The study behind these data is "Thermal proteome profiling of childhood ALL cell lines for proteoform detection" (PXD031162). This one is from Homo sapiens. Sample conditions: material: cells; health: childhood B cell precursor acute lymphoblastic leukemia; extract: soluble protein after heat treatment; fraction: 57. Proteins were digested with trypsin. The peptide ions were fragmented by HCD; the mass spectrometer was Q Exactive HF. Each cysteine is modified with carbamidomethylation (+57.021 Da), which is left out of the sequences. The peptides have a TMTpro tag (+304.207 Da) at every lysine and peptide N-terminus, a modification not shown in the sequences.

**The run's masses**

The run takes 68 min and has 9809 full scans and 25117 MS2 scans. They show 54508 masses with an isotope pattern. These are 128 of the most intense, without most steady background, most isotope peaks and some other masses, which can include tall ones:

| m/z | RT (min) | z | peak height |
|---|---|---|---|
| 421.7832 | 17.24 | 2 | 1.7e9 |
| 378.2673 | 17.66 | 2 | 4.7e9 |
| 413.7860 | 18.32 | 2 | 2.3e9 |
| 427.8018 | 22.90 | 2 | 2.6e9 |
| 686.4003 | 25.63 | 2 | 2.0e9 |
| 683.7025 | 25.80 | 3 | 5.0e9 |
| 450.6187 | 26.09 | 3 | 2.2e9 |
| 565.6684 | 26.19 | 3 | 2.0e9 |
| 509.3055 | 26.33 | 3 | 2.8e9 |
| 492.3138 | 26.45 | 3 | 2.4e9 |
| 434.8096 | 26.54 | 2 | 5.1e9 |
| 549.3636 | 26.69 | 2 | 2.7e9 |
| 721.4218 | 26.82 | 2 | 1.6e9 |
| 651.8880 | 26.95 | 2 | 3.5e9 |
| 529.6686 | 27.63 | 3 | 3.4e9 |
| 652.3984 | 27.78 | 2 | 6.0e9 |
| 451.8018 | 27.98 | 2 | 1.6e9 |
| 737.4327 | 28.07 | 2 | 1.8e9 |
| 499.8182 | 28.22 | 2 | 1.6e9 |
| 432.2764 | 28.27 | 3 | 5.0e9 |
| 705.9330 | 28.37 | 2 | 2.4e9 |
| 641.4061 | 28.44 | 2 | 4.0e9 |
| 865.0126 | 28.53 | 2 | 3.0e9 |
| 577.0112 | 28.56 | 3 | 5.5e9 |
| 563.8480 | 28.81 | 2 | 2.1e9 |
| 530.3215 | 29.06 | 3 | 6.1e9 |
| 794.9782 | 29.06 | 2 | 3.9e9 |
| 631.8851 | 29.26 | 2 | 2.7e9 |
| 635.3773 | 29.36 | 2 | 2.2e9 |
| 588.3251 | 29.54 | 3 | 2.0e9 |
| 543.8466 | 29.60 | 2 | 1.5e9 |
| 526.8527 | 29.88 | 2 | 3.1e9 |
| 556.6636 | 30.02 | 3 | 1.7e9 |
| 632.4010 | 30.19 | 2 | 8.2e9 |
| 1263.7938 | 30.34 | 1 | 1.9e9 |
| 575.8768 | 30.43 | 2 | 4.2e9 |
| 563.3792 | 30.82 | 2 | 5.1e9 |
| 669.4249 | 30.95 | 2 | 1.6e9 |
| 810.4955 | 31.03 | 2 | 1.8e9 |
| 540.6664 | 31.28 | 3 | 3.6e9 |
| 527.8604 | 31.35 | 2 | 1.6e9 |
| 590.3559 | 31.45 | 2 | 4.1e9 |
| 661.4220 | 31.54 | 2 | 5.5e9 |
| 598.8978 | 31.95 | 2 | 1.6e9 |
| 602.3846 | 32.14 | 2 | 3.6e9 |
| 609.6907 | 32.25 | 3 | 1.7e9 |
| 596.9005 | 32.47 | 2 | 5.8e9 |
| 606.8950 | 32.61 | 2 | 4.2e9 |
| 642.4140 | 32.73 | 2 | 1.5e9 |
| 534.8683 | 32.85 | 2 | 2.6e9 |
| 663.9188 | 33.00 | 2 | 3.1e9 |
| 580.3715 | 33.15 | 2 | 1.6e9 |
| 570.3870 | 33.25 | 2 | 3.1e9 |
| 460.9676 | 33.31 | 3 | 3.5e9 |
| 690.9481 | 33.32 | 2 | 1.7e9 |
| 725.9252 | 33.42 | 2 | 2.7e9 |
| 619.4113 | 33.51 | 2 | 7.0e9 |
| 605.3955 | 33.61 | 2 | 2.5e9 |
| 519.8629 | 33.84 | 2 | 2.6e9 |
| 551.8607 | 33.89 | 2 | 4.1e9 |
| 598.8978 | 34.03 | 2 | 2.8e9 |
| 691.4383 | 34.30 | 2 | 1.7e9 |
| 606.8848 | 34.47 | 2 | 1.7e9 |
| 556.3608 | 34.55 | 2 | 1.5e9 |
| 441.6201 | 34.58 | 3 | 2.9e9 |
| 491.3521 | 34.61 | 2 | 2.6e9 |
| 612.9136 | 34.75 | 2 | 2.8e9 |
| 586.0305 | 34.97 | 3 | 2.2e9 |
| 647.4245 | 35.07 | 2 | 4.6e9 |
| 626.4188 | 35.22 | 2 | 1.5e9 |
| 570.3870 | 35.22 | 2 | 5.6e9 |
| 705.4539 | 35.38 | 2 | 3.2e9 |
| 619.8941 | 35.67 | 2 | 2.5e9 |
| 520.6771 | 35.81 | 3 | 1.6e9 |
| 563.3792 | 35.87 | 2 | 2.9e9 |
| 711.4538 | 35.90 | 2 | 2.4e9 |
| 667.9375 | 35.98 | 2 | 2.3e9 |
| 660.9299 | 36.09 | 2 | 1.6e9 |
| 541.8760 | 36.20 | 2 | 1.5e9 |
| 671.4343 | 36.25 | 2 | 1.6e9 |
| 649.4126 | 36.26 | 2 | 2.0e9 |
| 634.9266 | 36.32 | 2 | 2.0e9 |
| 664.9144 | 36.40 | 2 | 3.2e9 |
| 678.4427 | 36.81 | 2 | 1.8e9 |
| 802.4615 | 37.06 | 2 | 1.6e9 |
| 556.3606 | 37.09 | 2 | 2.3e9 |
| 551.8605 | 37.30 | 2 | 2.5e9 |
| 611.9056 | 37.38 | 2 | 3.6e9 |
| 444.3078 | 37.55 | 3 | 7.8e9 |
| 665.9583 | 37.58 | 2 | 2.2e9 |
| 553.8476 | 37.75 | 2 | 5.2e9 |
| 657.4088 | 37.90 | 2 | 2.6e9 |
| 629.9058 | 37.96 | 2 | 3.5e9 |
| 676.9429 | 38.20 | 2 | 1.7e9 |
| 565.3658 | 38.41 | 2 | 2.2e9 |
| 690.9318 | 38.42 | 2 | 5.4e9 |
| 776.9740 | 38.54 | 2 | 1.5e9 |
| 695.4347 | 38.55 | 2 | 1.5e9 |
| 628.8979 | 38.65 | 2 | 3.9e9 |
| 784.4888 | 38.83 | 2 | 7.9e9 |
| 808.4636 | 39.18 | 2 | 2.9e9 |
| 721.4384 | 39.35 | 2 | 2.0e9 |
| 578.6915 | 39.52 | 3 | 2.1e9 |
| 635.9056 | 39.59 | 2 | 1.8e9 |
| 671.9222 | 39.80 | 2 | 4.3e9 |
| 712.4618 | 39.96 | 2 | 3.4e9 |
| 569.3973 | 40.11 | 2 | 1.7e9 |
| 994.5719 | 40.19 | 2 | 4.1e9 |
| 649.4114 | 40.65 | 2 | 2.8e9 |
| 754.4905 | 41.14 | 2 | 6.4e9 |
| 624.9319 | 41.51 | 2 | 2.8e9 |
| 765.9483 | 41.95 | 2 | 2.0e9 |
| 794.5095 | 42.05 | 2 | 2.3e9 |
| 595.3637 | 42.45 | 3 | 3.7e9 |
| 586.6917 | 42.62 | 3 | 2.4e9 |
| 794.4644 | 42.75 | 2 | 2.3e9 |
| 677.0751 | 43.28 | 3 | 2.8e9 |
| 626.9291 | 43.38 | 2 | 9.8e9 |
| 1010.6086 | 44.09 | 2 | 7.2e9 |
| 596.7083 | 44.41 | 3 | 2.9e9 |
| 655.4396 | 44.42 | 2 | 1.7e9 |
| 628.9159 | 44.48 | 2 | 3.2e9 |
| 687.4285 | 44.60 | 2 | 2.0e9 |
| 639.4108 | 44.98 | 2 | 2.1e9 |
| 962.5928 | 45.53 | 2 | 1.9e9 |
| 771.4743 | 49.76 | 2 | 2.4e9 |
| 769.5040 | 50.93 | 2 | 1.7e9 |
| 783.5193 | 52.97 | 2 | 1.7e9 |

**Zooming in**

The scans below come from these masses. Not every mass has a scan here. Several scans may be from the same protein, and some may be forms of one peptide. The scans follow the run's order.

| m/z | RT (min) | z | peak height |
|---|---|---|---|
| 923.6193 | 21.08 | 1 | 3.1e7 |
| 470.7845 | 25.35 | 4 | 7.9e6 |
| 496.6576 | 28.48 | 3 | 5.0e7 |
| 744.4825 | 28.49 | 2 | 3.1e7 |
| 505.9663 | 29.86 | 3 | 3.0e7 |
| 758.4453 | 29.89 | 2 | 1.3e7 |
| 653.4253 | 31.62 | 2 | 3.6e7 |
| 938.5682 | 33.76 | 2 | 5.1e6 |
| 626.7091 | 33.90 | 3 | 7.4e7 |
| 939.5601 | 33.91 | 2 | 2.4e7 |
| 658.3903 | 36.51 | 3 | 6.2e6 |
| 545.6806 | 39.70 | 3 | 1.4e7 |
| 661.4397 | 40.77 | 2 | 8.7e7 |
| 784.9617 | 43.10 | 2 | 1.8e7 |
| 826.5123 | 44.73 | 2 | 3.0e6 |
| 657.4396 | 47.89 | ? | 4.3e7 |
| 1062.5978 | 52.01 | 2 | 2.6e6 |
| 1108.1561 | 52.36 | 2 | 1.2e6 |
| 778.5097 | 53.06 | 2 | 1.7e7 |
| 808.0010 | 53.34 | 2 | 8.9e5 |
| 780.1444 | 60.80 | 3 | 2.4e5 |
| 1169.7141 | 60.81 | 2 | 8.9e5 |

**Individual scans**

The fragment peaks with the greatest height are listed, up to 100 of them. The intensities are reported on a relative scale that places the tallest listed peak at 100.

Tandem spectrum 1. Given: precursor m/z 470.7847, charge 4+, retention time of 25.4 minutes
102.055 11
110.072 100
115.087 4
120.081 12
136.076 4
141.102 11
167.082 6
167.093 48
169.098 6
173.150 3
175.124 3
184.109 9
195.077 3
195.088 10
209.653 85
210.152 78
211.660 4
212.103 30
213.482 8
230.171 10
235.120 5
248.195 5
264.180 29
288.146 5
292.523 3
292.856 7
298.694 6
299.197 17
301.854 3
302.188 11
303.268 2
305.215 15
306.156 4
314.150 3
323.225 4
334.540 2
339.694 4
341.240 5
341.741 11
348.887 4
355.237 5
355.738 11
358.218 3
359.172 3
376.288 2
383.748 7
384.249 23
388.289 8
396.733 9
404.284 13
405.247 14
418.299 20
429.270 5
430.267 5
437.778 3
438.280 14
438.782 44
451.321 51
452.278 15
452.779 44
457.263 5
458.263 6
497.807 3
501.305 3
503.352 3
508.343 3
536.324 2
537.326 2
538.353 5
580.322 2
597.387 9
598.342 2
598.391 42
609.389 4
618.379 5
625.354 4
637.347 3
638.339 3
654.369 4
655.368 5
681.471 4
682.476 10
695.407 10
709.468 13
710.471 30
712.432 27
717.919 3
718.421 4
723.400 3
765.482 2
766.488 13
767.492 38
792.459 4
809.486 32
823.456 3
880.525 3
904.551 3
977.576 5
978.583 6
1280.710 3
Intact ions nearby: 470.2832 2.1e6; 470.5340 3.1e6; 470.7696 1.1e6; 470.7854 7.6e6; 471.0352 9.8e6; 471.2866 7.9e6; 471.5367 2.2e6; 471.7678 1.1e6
Peak labels: 110.072 is imm(H) | 120.081 is imm(F) | 301.854 is y5(3+) | 302.188 is y5(3+) isotope | 305.215 is intact tag | 383.748 is y4(2+) | 384.249 is y4(2+) isotope | 418.299 is b1 | 451.321 is y1 | 452.278 is y5(2+) | 452.779 is y5(2+) isotope | 598.391 is y2 | 637.347 is y10-NH3(2+) | 695.407 is y11(2+) | 766.488 is y4 | 767.492 is y4 isotope | 904.551 is b7 | 1280.710 is b11
Hits:
  IAVTGTGAHPAFK at M+2: firm, 98%
From: Glutathione peroxidase 7 (GPX7, Q96SL4)

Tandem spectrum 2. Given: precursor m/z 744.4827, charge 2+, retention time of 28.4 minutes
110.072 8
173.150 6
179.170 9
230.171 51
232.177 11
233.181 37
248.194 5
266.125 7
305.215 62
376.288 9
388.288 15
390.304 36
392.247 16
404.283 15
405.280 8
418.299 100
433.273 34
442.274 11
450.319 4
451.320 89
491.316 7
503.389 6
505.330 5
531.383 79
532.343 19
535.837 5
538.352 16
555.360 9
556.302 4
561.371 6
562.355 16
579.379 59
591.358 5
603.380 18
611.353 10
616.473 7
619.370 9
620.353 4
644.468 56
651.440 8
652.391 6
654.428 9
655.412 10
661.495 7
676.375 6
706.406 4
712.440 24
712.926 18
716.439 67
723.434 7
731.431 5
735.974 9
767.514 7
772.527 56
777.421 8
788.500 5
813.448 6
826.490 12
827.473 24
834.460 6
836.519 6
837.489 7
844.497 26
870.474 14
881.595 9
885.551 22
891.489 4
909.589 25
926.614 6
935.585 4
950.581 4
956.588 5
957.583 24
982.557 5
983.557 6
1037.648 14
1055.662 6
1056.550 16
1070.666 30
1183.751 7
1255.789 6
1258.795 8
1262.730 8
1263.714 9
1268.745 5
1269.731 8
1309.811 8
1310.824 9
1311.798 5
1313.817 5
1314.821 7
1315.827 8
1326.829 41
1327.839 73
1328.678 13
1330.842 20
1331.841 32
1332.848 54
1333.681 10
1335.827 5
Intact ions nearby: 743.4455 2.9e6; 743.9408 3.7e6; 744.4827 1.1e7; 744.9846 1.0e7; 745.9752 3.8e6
Peak labels: 110.072 is imm(H) | 266.125 is QH internal | 305.215 is intact tag | 390.304 is a1 | 418.299 is b1 | 451.320 is y1 | 503.389 is a2 | 531.383 is b2 | 535.837 is y6(2+) | 561.371 is y2-H2O | 562.355 is y2-NH3 | 579.379 is y2 | 616.473 is a3 | 644.468 is b3 | 716.439 is y3 | 735.974 is precursor-NH3(2+) | 772.527 is b4 | 826.490 is y4-H2O | 827.473 is y4-NH3 | 844.497 is y4 | 881.595 is a5 | 909.589 is b5 | 957.583 is y5 | 1037.648 is b6 | 1070.666 is y6
Hits:
  ILIQHQK: firm, 99%
From: BUB3-interacting and GLEBS motif-containing protein ZNF207 (ZNF207, O43670)

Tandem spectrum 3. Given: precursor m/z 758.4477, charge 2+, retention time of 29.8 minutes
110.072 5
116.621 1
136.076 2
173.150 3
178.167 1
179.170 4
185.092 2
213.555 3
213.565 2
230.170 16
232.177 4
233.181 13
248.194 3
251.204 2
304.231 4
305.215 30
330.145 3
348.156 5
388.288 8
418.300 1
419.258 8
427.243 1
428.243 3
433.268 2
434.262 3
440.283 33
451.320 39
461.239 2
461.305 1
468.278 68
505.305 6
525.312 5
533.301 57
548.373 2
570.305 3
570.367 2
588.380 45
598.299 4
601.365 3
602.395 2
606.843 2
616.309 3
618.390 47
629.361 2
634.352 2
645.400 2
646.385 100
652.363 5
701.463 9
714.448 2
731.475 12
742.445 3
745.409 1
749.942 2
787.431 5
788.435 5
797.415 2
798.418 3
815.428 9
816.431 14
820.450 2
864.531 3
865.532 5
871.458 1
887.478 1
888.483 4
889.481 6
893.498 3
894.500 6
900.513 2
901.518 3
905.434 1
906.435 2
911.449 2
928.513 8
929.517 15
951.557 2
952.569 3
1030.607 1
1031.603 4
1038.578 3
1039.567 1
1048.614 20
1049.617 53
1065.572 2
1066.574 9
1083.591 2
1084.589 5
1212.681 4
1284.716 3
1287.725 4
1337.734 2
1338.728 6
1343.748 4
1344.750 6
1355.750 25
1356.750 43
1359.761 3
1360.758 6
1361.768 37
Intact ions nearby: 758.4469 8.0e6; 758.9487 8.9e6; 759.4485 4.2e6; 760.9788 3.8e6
Peak labels: 110.072 is imm(H) | 136.076 is imm(Y) | 305.215 is intact tag | 330.145 is PSY-H2O internal | 348.156 is PSY internal | 440.283 is a1 | 451.320 is y1 | 461.239 is PSYI internal | 468.278 is b1 | 570.367 is y2-H2O | 588.380 is y2 | 598.299 is PSYIH internal | 634.352 is b3-H2O | 652.363 is b3 | 701.463 is y3 | 787.431 is a4 | 797.415 is b4-H2O | 815.428 is b4 | 864.531 is y4 | 900.513 is a5 | 928.513 is b5 | 951.557 is y5 | 1030.607 is y6-H2O | 1048.614 is y6 | 1065.572 is b6
Hits:
  YPSYIHK: firm, 99%
From: Serine hydrolase BPHL (BPHL, Q86WA6)

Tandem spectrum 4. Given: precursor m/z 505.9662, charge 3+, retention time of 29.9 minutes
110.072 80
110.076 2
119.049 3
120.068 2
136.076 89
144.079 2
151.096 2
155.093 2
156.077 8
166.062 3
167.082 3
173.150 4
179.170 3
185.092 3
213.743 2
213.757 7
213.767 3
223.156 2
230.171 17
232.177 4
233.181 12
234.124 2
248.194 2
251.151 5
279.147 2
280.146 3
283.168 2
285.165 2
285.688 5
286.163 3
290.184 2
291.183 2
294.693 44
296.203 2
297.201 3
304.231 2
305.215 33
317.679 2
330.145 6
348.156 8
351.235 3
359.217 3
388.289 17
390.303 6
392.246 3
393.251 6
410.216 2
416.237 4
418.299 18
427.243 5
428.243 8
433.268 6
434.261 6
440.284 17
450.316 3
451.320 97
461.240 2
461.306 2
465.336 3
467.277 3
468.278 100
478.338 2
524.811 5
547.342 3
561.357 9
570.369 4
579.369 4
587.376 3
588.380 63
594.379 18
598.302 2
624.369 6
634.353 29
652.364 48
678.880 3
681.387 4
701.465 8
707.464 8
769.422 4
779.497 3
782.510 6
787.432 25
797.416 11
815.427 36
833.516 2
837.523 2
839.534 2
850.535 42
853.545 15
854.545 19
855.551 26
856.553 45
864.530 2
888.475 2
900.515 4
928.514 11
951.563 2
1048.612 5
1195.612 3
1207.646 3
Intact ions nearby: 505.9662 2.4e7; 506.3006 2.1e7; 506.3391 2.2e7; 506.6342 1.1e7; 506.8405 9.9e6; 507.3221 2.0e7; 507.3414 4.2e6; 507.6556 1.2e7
The same neutral mass as scan 3, at another charge and at about the same time. Recurring here: that scan's b4, b5, y1, y2, y3, y4, y5 and y6.
Peak labels: 110.072 is imm(H) | 136.076 is imm(Y) | 167.082 is PS-H2O internal | 185.092 is PS internal | 223.156 is IH-CO internal | 251.151 is IH internal | 294.693 is y2(2+) | 305.215 is intact tag | 330.145 is PSY-H2O internal | 348.156 is PSY internal | 351.235 is y3(2+) | 440.284 is a1 | 451.320 is y1 | 461.240 is PSYI internal | 467.277 is y5-H2O(2+) | 468.278 is b1 | 524.811 is y6(2+) | 570.369 is y2-H2O | 588.380 is y2 | 598.302 is PSYIH internal | 624.369 is a3 | 634.353 is b3-H2O | 652.364 is b3 | 701.465 is y3 | 787.432 is a4 | 797.416 is b4-H2O | 815.427 is b4 | 864.530 is y4 | 900.515 is a5 | 928.514 is b5 | 951.563 is y5 | 1048.612 is y6
Hits:
  YPSYIHK: firm, 99%
From: Serine hydrolase BPHL (BPHL, Q86WA6)

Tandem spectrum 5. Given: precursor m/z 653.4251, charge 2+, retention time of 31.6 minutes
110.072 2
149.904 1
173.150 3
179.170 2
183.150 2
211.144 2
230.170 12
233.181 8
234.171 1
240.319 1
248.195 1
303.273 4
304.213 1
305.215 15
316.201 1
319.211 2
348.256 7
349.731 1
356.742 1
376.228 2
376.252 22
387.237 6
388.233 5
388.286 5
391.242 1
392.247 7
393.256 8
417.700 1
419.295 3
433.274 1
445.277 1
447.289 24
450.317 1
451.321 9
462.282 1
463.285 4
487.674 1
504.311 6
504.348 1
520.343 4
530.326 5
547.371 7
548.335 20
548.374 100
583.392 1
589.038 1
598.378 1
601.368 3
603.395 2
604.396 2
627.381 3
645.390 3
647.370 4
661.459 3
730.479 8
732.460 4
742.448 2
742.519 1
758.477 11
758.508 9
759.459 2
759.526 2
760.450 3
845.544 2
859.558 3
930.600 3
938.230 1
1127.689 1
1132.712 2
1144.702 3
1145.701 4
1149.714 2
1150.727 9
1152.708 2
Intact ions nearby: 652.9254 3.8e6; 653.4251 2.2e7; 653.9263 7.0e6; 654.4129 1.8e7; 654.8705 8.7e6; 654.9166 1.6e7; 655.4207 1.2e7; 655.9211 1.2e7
Peak labels: 183.150 is PL-CO internal | 211.144 is PL internal | 305.215 is intact tag | 348.256 is a1 | 376.252 is b1 | 419.295 is a2 | 447.289 is b2 | 451.321 is y1 | 520.343 is a3 | 530.326 is b3-H2O | 548.335 is b3 | 548.374 is y2 | 627.381 is b4-H2O | 645.390 is b4 | 661.459 is y3 | 730.479 is a5 | 758.477 is b5 | 758.508 is y4 | 859.558 is y5 | 930.600 is y6
Hits:
  AATPLPK: good, 85%
  AATPIPK: speculative, 15%
Mass alone cannot separate the I and L versions.
From: Nascent polypeptide-associated complex subunit alpha, muscle-specific form (NACA, E9PAV3) (or a close relative)

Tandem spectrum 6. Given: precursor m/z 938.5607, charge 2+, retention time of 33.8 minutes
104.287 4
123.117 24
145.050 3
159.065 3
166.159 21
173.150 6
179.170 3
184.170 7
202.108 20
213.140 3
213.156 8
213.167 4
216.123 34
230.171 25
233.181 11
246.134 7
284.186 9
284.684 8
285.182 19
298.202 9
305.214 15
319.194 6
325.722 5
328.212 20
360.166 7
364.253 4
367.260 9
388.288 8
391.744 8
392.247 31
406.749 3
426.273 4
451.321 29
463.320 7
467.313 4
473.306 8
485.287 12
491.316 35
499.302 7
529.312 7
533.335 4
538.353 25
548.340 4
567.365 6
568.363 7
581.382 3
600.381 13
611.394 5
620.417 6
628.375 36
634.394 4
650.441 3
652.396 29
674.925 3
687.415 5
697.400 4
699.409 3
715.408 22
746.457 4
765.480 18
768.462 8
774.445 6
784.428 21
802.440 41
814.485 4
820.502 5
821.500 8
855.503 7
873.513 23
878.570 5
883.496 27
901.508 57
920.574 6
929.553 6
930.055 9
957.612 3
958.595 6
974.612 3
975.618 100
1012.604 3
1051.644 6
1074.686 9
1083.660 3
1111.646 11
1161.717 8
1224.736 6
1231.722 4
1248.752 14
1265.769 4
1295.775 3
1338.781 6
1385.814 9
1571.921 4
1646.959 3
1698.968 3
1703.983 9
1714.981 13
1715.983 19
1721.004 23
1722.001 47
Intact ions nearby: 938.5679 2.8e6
Peak labels: 305.214 is intact tag | 364.253 is a1 | 392.247 is b1 | 451.321 is y1 | 463.320 is a2 | 473.306 is b2-H2O | 491.316 is b2 | 538.353 is y2 | 600.381 is a3 | 628.375 is b3 | 652.396 is y3 | 687.415 is a4 | 697.400 is b4-H2O | 715.408 is b4 | 765.480 is y4 | 774.445 is a5 | 784.428 is b5-H2O | 802.440 is b5 | 873.513 is a6 | 878.570 is y5 | 883.496 is b6-H2O | 901.508 is b6 | 929.553 is precursor-H2O(2+) | 930.055 is precursor-NH3(2+) | 957.612 is y6-H2O | 958.595 is y6-NH3 | 975.618 is y6 | 1074.686 is y7 | 1111.646 is b8 | 1161.717 is y8 | 1224.736 is b9 | 1231.722 is y9-NH3 | 1248.752 is y9 | 1338.781 is b10 | 1385.814 is y10
Hits:
  SVHSSVPLLNSK: firm, 99%
From: Acetyl-CoA carboxylase 1 (ACACA, Q13085)

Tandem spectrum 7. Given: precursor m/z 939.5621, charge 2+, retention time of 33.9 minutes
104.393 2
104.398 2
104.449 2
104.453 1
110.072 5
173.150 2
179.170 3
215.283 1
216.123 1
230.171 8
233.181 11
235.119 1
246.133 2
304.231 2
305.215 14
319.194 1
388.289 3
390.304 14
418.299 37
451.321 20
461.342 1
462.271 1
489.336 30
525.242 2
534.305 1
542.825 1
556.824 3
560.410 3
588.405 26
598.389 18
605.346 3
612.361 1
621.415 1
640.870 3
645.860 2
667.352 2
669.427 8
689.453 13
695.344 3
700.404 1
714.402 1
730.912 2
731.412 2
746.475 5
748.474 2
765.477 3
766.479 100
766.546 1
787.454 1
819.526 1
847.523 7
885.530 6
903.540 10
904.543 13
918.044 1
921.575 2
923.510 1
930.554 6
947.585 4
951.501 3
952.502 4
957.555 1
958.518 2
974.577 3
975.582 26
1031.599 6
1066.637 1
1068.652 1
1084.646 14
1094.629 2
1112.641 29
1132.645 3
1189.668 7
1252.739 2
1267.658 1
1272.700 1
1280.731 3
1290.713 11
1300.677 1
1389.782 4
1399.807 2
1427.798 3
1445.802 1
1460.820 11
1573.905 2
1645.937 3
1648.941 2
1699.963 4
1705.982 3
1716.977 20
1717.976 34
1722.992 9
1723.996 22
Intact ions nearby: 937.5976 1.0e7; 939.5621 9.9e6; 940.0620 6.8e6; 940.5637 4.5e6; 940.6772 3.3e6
Peak labels: 110.072 is imm(H) | 235.119 is HP internal | 305.215 is intact tag | 390.304 is a1 | 418.299 is b1 | 451.321 is y1 | 461.342 is a2 | 489.336 is b2 | 556.824 is b9(2+) | 560.410 is a3 | 588.405 is b3 | 598.389 is y2 | 605.346 is b10(2+) | 640.870 is b11(2+) | 645.860 is y10(2+) | 669.427 is y3 | 689.453 is b4 | 714.402 is b12(2+) | 730.912 is y12(2+) | 731.412 is y12(2+) isotope | 746.475 is b5 | 748.474 is y4-H2O | 766.479 is y4 | 819.526 is a6 | 847.523 is b6 | 903.540 is y5 | 904.543 is b7 | 930.554 is precursor-H2O(2+) | 947.585 is a8 | 974.577 is y6 | 975.582 is b8 | 1031.599 is y7 | 1084.646 is a9 | 1094.629 is b9-H2O | 1112.641 is b9 | 1132.645 is y8 | 1189.668 is y9 | 1252.739 is a11 | 1272.700 is y10-H2O | 1280.731 is b11 | 1290.713 is y10 | 1389.782 is y11 | 1399.807 is a12 | 1427.798 is b12 | 1460.820 is y12
Hits:
  IAVTGTGAHPAFK: firm, 99%
From: Glutathione peroxidase 7 (GPX7, Q96SL4)

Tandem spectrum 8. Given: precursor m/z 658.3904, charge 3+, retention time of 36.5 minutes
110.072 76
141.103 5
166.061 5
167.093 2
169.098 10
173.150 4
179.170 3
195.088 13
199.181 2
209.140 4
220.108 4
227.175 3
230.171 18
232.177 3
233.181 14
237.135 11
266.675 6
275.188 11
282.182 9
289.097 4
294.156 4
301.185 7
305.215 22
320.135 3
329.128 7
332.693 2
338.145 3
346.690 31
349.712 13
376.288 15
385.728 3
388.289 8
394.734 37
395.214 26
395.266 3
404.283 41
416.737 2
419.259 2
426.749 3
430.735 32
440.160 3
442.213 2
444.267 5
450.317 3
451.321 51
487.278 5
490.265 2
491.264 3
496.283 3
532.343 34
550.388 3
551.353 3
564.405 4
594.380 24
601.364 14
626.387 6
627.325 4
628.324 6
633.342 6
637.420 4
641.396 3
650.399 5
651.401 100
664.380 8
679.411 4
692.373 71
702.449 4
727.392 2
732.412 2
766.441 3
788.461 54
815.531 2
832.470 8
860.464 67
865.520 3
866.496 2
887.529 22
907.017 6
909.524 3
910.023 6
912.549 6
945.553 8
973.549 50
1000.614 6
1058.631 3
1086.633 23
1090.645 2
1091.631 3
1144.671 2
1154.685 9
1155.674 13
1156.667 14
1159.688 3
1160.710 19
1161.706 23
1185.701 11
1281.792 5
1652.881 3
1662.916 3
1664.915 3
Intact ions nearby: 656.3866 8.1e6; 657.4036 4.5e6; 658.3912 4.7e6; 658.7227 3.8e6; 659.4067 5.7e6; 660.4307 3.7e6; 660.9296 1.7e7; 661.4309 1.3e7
Peak labels: 110.072 is imm(H) | 141.103 is PA-CO internal | 167.093 is HG-CO internal | 169.098 is PA internal | 195.088 is HG internal | 199.181 is LI-CO internal | 209.140 is VH-CO internal | 227.175 is LI internal | 237.135 is VH internal | 282.182 is PAL internal | 289.097 is QC internal | 294.156 is VHG internal | 305.215 is intact tag | 320.135 is HGE(me)-H2O internal | 329.128 is CPA internal | 338.145 is HGE(me) internal | 376.288 is a1 | 385.728 is y4-H2O(2+) | 394.734 is y4(2+) | 395.266 is PALI internal | 404.283 is b1 | 442.213 is CPAL internal | 444.267 is y5(2+) | 451.321 is y1 | 532.343 is b2 | 594.380 is y2 | 641.396 is y9(2+) | 651.401 is y3 | 664.380 is a3 | 692.373 is b3 | 788.461 is y4 | 832.470 is a5 | 860.464 is b5 | 887.529 is y5 | 945.553 is a6 | 973.549 is b6 | 1000.614 is y6 | 1058.631 is a7 | 1086.633 is b7 | 1185.701 is b8 | 1281.792 is y9
Hits:
  VQCPALIVHGE(me)K: good, 90%
From: Serine hydrolase BPHL (BPHL, Q86WA6)

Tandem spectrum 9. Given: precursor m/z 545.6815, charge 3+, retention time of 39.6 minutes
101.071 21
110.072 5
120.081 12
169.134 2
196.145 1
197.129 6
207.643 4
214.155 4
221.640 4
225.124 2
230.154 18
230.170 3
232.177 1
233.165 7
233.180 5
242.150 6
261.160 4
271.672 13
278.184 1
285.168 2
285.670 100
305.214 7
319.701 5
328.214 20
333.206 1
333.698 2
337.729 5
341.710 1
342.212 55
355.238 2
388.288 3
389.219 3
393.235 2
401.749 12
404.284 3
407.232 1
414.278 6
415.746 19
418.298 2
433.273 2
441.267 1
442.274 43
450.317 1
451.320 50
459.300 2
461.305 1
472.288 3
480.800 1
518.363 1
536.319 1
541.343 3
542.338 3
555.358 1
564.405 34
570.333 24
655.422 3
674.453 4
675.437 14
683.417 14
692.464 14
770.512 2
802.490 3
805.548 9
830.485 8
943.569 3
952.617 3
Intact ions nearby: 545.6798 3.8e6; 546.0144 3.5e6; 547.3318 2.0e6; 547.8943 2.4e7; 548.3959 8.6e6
Peak labels: 101.071 is imm(Q) | 110.072 is imm(H) | 120.081 is imm(F) | 214.155 is QL-CO internal | 221.640 is b1(2+) | 233.165 is LF-CO internal | 242.150 is QL internal | 261.160 is LF internal | 285.670 is b2(2+) | 305.214 is intact tag | 333.206 is b3-H2O(2+) | 333.698 is b3-NH3(2+) | 342.212 is b3(2+) | 389.219 is QLF internal | 407.232 is b4-NH3(2+) | 414.278 is a1 | 415.746 is b4(2+) | 442.274 is b1 | 451.320 is y1 | 472.288 is b5(2+) | 536.319 is b6(2+) | 542.338 is a2 | 564.405 is y2 | 570.333 is b2 | 655.422 is a3 | 674.453 is y3-H2O | 675.437 is y3-NH3 | 683.417 is b3 | 692.464 is y3 | 802.490 is a4 | 805.548 is y4 | 830.485 is b4 | 943.569 is b5 | 952.617 is y5
Hits:
  HQLFLQLK: firm, 99%
From: G protein pathway suppressor 2 (GPS2, Q13227)

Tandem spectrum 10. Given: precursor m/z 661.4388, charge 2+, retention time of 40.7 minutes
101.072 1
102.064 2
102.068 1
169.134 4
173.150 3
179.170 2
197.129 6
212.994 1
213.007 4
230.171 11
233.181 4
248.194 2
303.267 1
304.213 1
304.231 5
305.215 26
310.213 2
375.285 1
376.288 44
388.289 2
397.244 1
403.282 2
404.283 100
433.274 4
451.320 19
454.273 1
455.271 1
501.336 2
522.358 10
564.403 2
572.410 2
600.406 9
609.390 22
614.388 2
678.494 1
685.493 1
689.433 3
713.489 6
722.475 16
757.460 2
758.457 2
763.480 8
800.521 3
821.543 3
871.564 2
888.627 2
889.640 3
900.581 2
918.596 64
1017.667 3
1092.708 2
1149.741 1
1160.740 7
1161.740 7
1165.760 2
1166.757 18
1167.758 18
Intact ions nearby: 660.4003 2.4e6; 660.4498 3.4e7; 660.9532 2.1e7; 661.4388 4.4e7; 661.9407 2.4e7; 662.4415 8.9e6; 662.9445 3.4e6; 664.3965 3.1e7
Peak labels: 169.134 is PV-CO internal | 197.129 is PV internal | 305.215 is intact tag | 310.213 is PVL internal | 376.288 is a1 | 397.244 is PVLS internal | 404.283 is b1 | 451.320 is y1 | 501.336 is b2 | 522.358 is y2 | 572.410 is a3 | 600.406 is b3 | 609.390 is y3 | 685.493 is a4 | 713.489 is b4 | 722.475 is y4 | 800.521 is b5 | 821.543 is y5 | 871.564 is b6 | 900.581 is y6-H2O | 918.596 is y6
Hits:
  VPVLSAK: firm, 99%
From: Transaldolase (TALDO1, P37837)

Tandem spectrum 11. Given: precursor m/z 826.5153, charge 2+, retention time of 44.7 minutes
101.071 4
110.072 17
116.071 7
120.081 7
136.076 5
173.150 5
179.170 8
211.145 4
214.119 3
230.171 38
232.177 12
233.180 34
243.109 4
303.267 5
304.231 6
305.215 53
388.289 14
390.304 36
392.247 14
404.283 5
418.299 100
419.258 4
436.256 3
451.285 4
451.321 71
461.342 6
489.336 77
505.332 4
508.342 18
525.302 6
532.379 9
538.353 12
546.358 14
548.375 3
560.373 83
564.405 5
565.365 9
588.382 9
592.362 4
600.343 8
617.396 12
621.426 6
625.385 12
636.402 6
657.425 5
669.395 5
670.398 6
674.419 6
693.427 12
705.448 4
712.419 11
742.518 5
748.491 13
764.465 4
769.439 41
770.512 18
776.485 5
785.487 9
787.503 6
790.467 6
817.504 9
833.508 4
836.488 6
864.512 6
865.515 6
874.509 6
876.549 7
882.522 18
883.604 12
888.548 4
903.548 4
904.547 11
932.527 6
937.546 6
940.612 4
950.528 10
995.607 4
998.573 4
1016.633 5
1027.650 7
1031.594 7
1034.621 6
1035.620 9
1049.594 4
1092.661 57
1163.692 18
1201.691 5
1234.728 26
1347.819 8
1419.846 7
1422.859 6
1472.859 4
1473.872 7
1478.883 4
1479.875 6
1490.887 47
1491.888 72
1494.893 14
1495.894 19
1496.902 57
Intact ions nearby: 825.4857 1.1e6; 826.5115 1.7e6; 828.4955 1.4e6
Peak labels: 211.145 is PL internal | 305.215 is intact tag | 390.304 is a1 | 418.299 is b1 | 451.321 is y1 | 461.342 is a2 | 489.336 is b2 | 532.379 is a3 | 538.353 is y2 | 560.373 is b3 | 625.385 is y3 | 657.425 is b4 | 712.419 is y4 | 742.518 is a5 | 769.439 is y5 | 770.512 is b5 | 817.504 is precursor-H2O(2+) | 864.512 is y6-H2O | 865.515 is y6-H2O isotope | 882.522 is y6 | 940.612 is b7 | 995.607 is y7 | 1027.650 is b8 | 1092.661 is y8 | 1163.692 is y9 | 1234.728 is y10
Hits:
  LAAPLLGSSSK: firm, 99%
From: Ubiquitin carboxyl-terminal hydrolase 20 (USP20, Q9Y2K6)

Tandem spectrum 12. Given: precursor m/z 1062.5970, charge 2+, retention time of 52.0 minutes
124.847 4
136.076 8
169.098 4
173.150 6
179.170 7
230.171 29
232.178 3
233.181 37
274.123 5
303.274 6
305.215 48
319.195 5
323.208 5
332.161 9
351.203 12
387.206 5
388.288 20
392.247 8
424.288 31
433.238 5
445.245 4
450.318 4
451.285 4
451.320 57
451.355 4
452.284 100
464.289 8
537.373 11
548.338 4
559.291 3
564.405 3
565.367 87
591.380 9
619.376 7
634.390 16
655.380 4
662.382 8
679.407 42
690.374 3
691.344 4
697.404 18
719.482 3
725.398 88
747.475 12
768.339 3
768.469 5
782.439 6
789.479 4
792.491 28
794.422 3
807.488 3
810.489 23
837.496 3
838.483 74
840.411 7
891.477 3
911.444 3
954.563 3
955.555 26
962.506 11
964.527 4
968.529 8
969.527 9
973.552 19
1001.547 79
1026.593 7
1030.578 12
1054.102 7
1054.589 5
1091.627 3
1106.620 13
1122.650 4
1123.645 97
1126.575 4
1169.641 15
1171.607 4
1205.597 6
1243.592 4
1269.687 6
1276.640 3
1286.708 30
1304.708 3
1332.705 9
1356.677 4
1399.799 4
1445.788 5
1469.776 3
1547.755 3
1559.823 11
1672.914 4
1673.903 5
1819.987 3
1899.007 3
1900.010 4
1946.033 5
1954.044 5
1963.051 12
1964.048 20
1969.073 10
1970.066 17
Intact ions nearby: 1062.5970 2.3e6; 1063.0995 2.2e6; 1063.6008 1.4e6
Peak labels: 136.076 is imm(Y) | 169.098 is PA internal | 274.123 is IC internal | 305.215 is intact tag | 332.161 is YPA internal | 387.206 is ICI internal | 424.288 is a1 | 445.245 is IYPA internal | 451.320 is y1 | 452.284 is b1 | 537.373 is a2 | 548.338 is y2-NH3 | 559.291 is PAYLN internal | 565.367 is b2 | 662.382 is y3-NH3 | 679.407 is y3 | 697.404 is a3 | 725.398 is b3 | 792.491 is y4 | 810.489 is a4 | 838.483 is b4 | 955.555 is y5 | 973.552 is a5 | 1001.547 is b5 | 1026.593 is y6 | 1106.620 is y7-NH3 | 1123.645 is y7 | 1169.641 is b7 | 1269.687 is y8-NH3 | 1286.708 is y8 | 1304.708 is a8 | 1332.705 is b8 | 1399.799 is y9 | 1445.788 is b9 | 1559.823 is b10 | 1672.914 is y11 | 1673.903 is y11 isotope
Hits:
  FICIYPAYLNNK: firm, 99%
From: Signal recognition particle 19 kDa protein (SRP19, P09132)

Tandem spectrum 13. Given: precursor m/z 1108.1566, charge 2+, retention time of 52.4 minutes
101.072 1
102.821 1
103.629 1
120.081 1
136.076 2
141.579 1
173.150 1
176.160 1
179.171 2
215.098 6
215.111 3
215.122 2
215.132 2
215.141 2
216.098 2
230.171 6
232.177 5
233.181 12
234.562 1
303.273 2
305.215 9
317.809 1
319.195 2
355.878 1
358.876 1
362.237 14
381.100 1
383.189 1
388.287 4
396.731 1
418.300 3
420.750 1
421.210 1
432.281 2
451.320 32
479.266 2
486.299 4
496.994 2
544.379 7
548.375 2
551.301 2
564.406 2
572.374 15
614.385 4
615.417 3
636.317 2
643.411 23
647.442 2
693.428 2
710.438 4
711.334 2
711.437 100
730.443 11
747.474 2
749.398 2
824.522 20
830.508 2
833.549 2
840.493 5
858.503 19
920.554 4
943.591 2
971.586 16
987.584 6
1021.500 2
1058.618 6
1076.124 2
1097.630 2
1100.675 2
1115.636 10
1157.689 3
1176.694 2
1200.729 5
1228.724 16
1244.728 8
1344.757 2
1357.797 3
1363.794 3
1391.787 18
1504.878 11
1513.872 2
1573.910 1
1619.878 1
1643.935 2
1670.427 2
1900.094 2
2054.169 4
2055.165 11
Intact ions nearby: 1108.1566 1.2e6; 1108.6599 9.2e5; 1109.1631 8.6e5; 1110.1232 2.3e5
Peak labels: 101.072 is imm(Q) | 136.076 is imm(Y) | 216.098 is SQ internal | 305.215 is intact tag | 362.237 is b1 | 421.210 is SGLY internal | 451.320 is y1 | 544.379 is a3 | 572.374 is b3 | 614.385 is y2 | 615.417 is a4 | 643.411 is b4 | 693.428 is y3-H2O | 711.437 is y3 | 730.443 is b5 | 824.522 is y4 | 830.508 is a6 | 840.493 is b6-H2O | 858.503 is b6 | 943.591 is a7 | 971.586 is b7 | 987.584 is y5 | 1058.618 is b8 | 1097.630 is b9-H2O | 1100.675 is y6 | 1115.636 is b9 | 1157.689 is y7 | 1200.729 is a10 | 1228.724 is b10 | 1244.728 is y8 | 1357.797 is y9 | 1363.794 is a11 | 1391.787 is b11 | 1504.878 is b12 | 1643.935 is y12
Hits:
  GPLASQISGLYLPYK: firm, 99%
From: 5'-nucleotidase (NT5E, P21589)

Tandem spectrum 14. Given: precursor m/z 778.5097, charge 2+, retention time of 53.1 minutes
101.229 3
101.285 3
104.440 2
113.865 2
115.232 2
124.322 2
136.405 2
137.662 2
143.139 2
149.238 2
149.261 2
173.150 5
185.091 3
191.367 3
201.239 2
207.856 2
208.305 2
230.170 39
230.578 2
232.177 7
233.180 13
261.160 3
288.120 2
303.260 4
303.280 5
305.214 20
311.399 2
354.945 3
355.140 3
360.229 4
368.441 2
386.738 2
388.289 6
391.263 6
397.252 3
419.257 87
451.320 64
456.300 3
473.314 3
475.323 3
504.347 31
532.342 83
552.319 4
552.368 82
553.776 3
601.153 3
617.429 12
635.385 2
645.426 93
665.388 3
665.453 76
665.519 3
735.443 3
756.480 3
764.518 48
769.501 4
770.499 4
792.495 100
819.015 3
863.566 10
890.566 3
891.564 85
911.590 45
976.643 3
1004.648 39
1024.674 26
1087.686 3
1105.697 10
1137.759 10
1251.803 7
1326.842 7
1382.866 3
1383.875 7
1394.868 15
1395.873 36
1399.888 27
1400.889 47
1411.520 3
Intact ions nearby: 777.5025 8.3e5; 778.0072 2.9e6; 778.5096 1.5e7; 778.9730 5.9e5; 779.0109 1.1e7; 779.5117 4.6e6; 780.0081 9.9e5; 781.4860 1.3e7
Peak labels: 261.160 is LF internal | 305.214 is intact tag | 360.229 is LFV internal | 391.263 is a1 | 419.257 is b1 | 451.320 is y1 | 456.300 is y5(2+) | 473.314 is ILFV internal | 504.347 is a2 | 532.342 is b2 | 552.368 is y2 | 617.429 is a3 | 645.426 is b3 | 665.453 is y3 | 764.518 is y4 | 769.501 is precursor-H2O(2+) | 792.495 is b4 | 863.566 is a5 | 891.564 is b5 | 911.590 is y5 | 1004.648 is b6 | 1024.674 is y6 | 1087.686 is b7-H2O | 1105.697 is b7 | 1137.759 is y7
Hits:
  NILFVITK: firm, 99%
From: Nascent polypeptide-associated complex subunit alpha, muscle-specific form (NACA, E9PAV3) (or a close relative)

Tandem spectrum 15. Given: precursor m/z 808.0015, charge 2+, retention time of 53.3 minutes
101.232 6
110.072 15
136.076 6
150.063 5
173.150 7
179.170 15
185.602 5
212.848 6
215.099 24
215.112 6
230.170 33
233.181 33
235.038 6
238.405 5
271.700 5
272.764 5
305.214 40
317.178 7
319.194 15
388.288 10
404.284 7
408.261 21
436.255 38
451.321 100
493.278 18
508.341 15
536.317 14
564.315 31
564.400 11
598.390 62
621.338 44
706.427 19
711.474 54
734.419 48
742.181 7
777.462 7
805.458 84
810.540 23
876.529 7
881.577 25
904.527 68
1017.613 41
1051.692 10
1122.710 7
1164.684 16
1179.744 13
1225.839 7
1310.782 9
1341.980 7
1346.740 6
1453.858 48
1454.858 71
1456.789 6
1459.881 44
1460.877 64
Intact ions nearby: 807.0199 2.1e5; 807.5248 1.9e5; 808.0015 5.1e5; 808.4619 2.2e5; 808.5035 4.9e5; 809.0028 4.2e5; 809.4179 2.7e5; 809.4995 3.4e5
Peak labels: 305.214 is intact tag | 408.261 is a1 | 436.255 is b1 | 451.321 is y1 | 493.278 is b2 | 536.317 is a3 | 564.315 is b3 | 598.390 is y2 | 621.338 is b4 | 706.427 is a5 | 711.474 is y3 | 734.419 is b5 | 777.462 is a6 | 805.458 is b6 | 810.540 is y4 | 876.529 is a7 | 881.577 is y5 | 904.527 is b7 | 1017.613 is b8 | 1051.692 is y7 | 1164.684 is b9 | 1179.744 is y9
Hits:
  MGAGIAVLFK: firm, 99%
From: ADP-ribose glycohydrolase OARD1 (OARD1, Q9Y530)

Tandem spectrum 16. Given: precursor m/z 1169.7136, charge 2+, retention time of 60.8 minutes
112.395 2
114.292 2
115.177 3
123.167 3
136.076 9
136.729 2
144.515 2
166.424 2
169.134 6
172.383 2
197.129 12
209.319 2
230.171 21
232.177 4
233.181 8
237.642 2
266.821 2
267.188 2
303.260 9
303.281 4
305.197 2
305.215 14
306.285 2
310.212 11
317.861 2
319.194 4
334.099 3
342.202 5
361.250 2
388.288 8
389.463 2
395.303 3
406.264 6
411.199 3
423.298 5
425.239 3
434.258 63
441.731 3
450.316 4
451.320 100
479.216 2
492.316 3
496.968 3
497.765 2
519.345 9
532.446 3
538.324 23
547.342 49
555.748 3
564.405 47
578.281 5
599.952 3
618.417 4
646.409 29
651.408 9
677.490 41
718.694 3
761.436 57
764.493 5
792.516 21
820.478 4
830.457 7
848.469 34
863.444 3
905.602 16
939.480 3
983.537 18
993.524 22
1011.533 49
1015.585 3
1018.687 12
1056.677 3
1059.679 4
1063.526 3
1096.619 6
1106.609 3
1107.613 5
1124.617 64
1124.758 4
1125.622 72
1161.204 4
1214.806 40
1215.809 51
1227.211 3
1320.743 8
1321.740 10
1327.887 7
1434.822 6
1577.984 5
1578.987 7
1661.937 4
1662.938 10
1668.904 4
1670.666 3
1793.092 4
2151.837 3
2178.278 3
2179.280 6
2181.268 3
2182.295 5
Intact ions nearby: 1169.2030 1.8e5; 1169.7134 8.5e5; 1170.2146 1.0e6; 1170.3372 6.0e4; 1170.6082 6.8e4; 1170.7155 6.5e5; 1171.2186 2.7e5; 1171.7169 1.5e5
Peak labels: 136.076 is imm(Y) | 169.134 is PV-CO internal | 197.129 is PV internal | 305.215 is intact tag | 310.212 is LPV internal | 342.202 is ILD internal | 406.264 is a1 | 423.298 is LPVI internal | 434.258 is b1 | 451.320 is y1 | 479.216 is DSYL internal | 519.345 is a2 | 538.324 is PVILD internal | 547.342 is b2 | 564.405 is y2 | 618.417 is a3 | 646.409 is b3 | 651.408 is PVILDI internal | 677.490 is y3 | 761.436 is b4 | 792.516 is y4 | 820.478 is a5 | 830.457 is b5-H2O | 848.469 is b5 | 905.602 is y5 | 983.537 is a6 | 993.524 is b6-H2O | 1011.533 is b6 | 1018.687 is y6 | 1096.619 is a7 | 1106.609 is b7-H2O | 1124.617 is b7 | 1125.622 is b7 isotope | 1161.204 is precursor-NH3(2+) | 1214.806 is y8 | 1215.809 is y8 isotope | 1320.743 is b9 | 1321.740 is b9 isotope | 1327.887 is y9 | 1577.984 is y11 | 1578.987 is y11 isotope | 1661.937 is b12
Hits:
  EIVDSYLPVILDIIK: firm, 99%
From: Prosaposin (PSAP, P07602)

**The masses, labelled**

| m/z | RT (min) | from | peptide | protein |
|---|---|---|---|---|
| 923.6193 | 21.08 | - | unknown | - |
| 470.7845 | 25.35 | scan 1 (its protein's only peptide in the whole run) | IAVTGTGAHPAFK at M+2 | GPX7 (rests on one peptide) |
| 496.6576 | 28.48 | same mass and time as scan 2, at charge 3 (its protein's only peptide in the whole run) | ILIQHQK | ZNF207 (rests on one peptide) |
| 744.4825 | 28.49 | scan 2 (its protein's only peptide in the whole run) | ILIQHQK | ZNF207 (rests on one peptide) |
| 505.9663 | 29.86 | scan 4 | YPSYIHK | BPHL |
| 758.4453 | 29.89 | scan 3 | YPSYIHK | BPHL |
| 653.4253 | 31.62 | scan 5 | AATPLPK | NACA (or a close relative) |
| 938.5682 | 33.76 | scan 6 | SVHSSVPLLNSK | ACACA |
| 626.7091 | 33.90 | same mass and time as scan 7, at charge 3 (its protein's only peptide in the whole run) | IAVTGTGAHPAFK | GPX7 (rests on one peptide) |
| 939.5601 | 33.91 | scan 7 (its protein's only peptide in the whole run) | IAVTGTGAHPAFK | GPX7 (rests on one peptide) |
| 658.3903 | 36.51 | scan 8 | VQCPALIVHGE(me)K | BPHL |
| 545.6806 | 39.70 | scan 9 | HQLFLQLK | GPS2 |
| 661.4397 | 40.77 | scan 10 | VPVLSAK | TALDO1 |
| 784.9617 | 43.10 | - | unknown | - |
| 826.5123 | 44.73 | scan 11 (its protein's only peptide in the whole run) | LAAPLLGSSSK | USP20 (rests on one peptide) |
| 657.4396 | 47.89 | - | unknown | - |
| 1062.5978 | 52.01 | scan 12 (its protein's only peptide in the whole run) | FICIYPAYLNNK | SRP19 (rests on one peptide) |
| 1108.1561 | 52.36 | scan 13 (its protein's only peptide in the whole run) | GPLASQISGLYLPYK | NT5E (rests on one peptide) |
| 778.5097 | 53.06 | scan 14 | NILFVITK | NACA (or a close relative) |
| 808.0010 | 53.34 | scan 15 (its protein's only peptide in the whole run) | MGAGIAVLFK | OARD1 (rests on one peptide) |
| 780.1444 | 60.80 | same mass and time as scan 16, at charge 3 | EIVDSYLPVILDIIK | PSAP |
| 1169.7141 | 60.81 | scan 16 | EIVDSYLPVILDIIK | PSAP |

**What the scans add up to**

- Scans 3, 4 and 8: 2 peptides of Serine hydrolase BPHL (BPHL, Q86WA6). These scans cover residues 152-158 and 232-243 of its 291 residues.
- Scans 5 and 14: 2 peptides of Nascent polypeptide-associated complex subunit alpha, muscle-specific form (NACA, E9PAV3). These scans cover residues 1048-1054 and 1964-1971 of its 2078 residues. Each could also come from a close relative.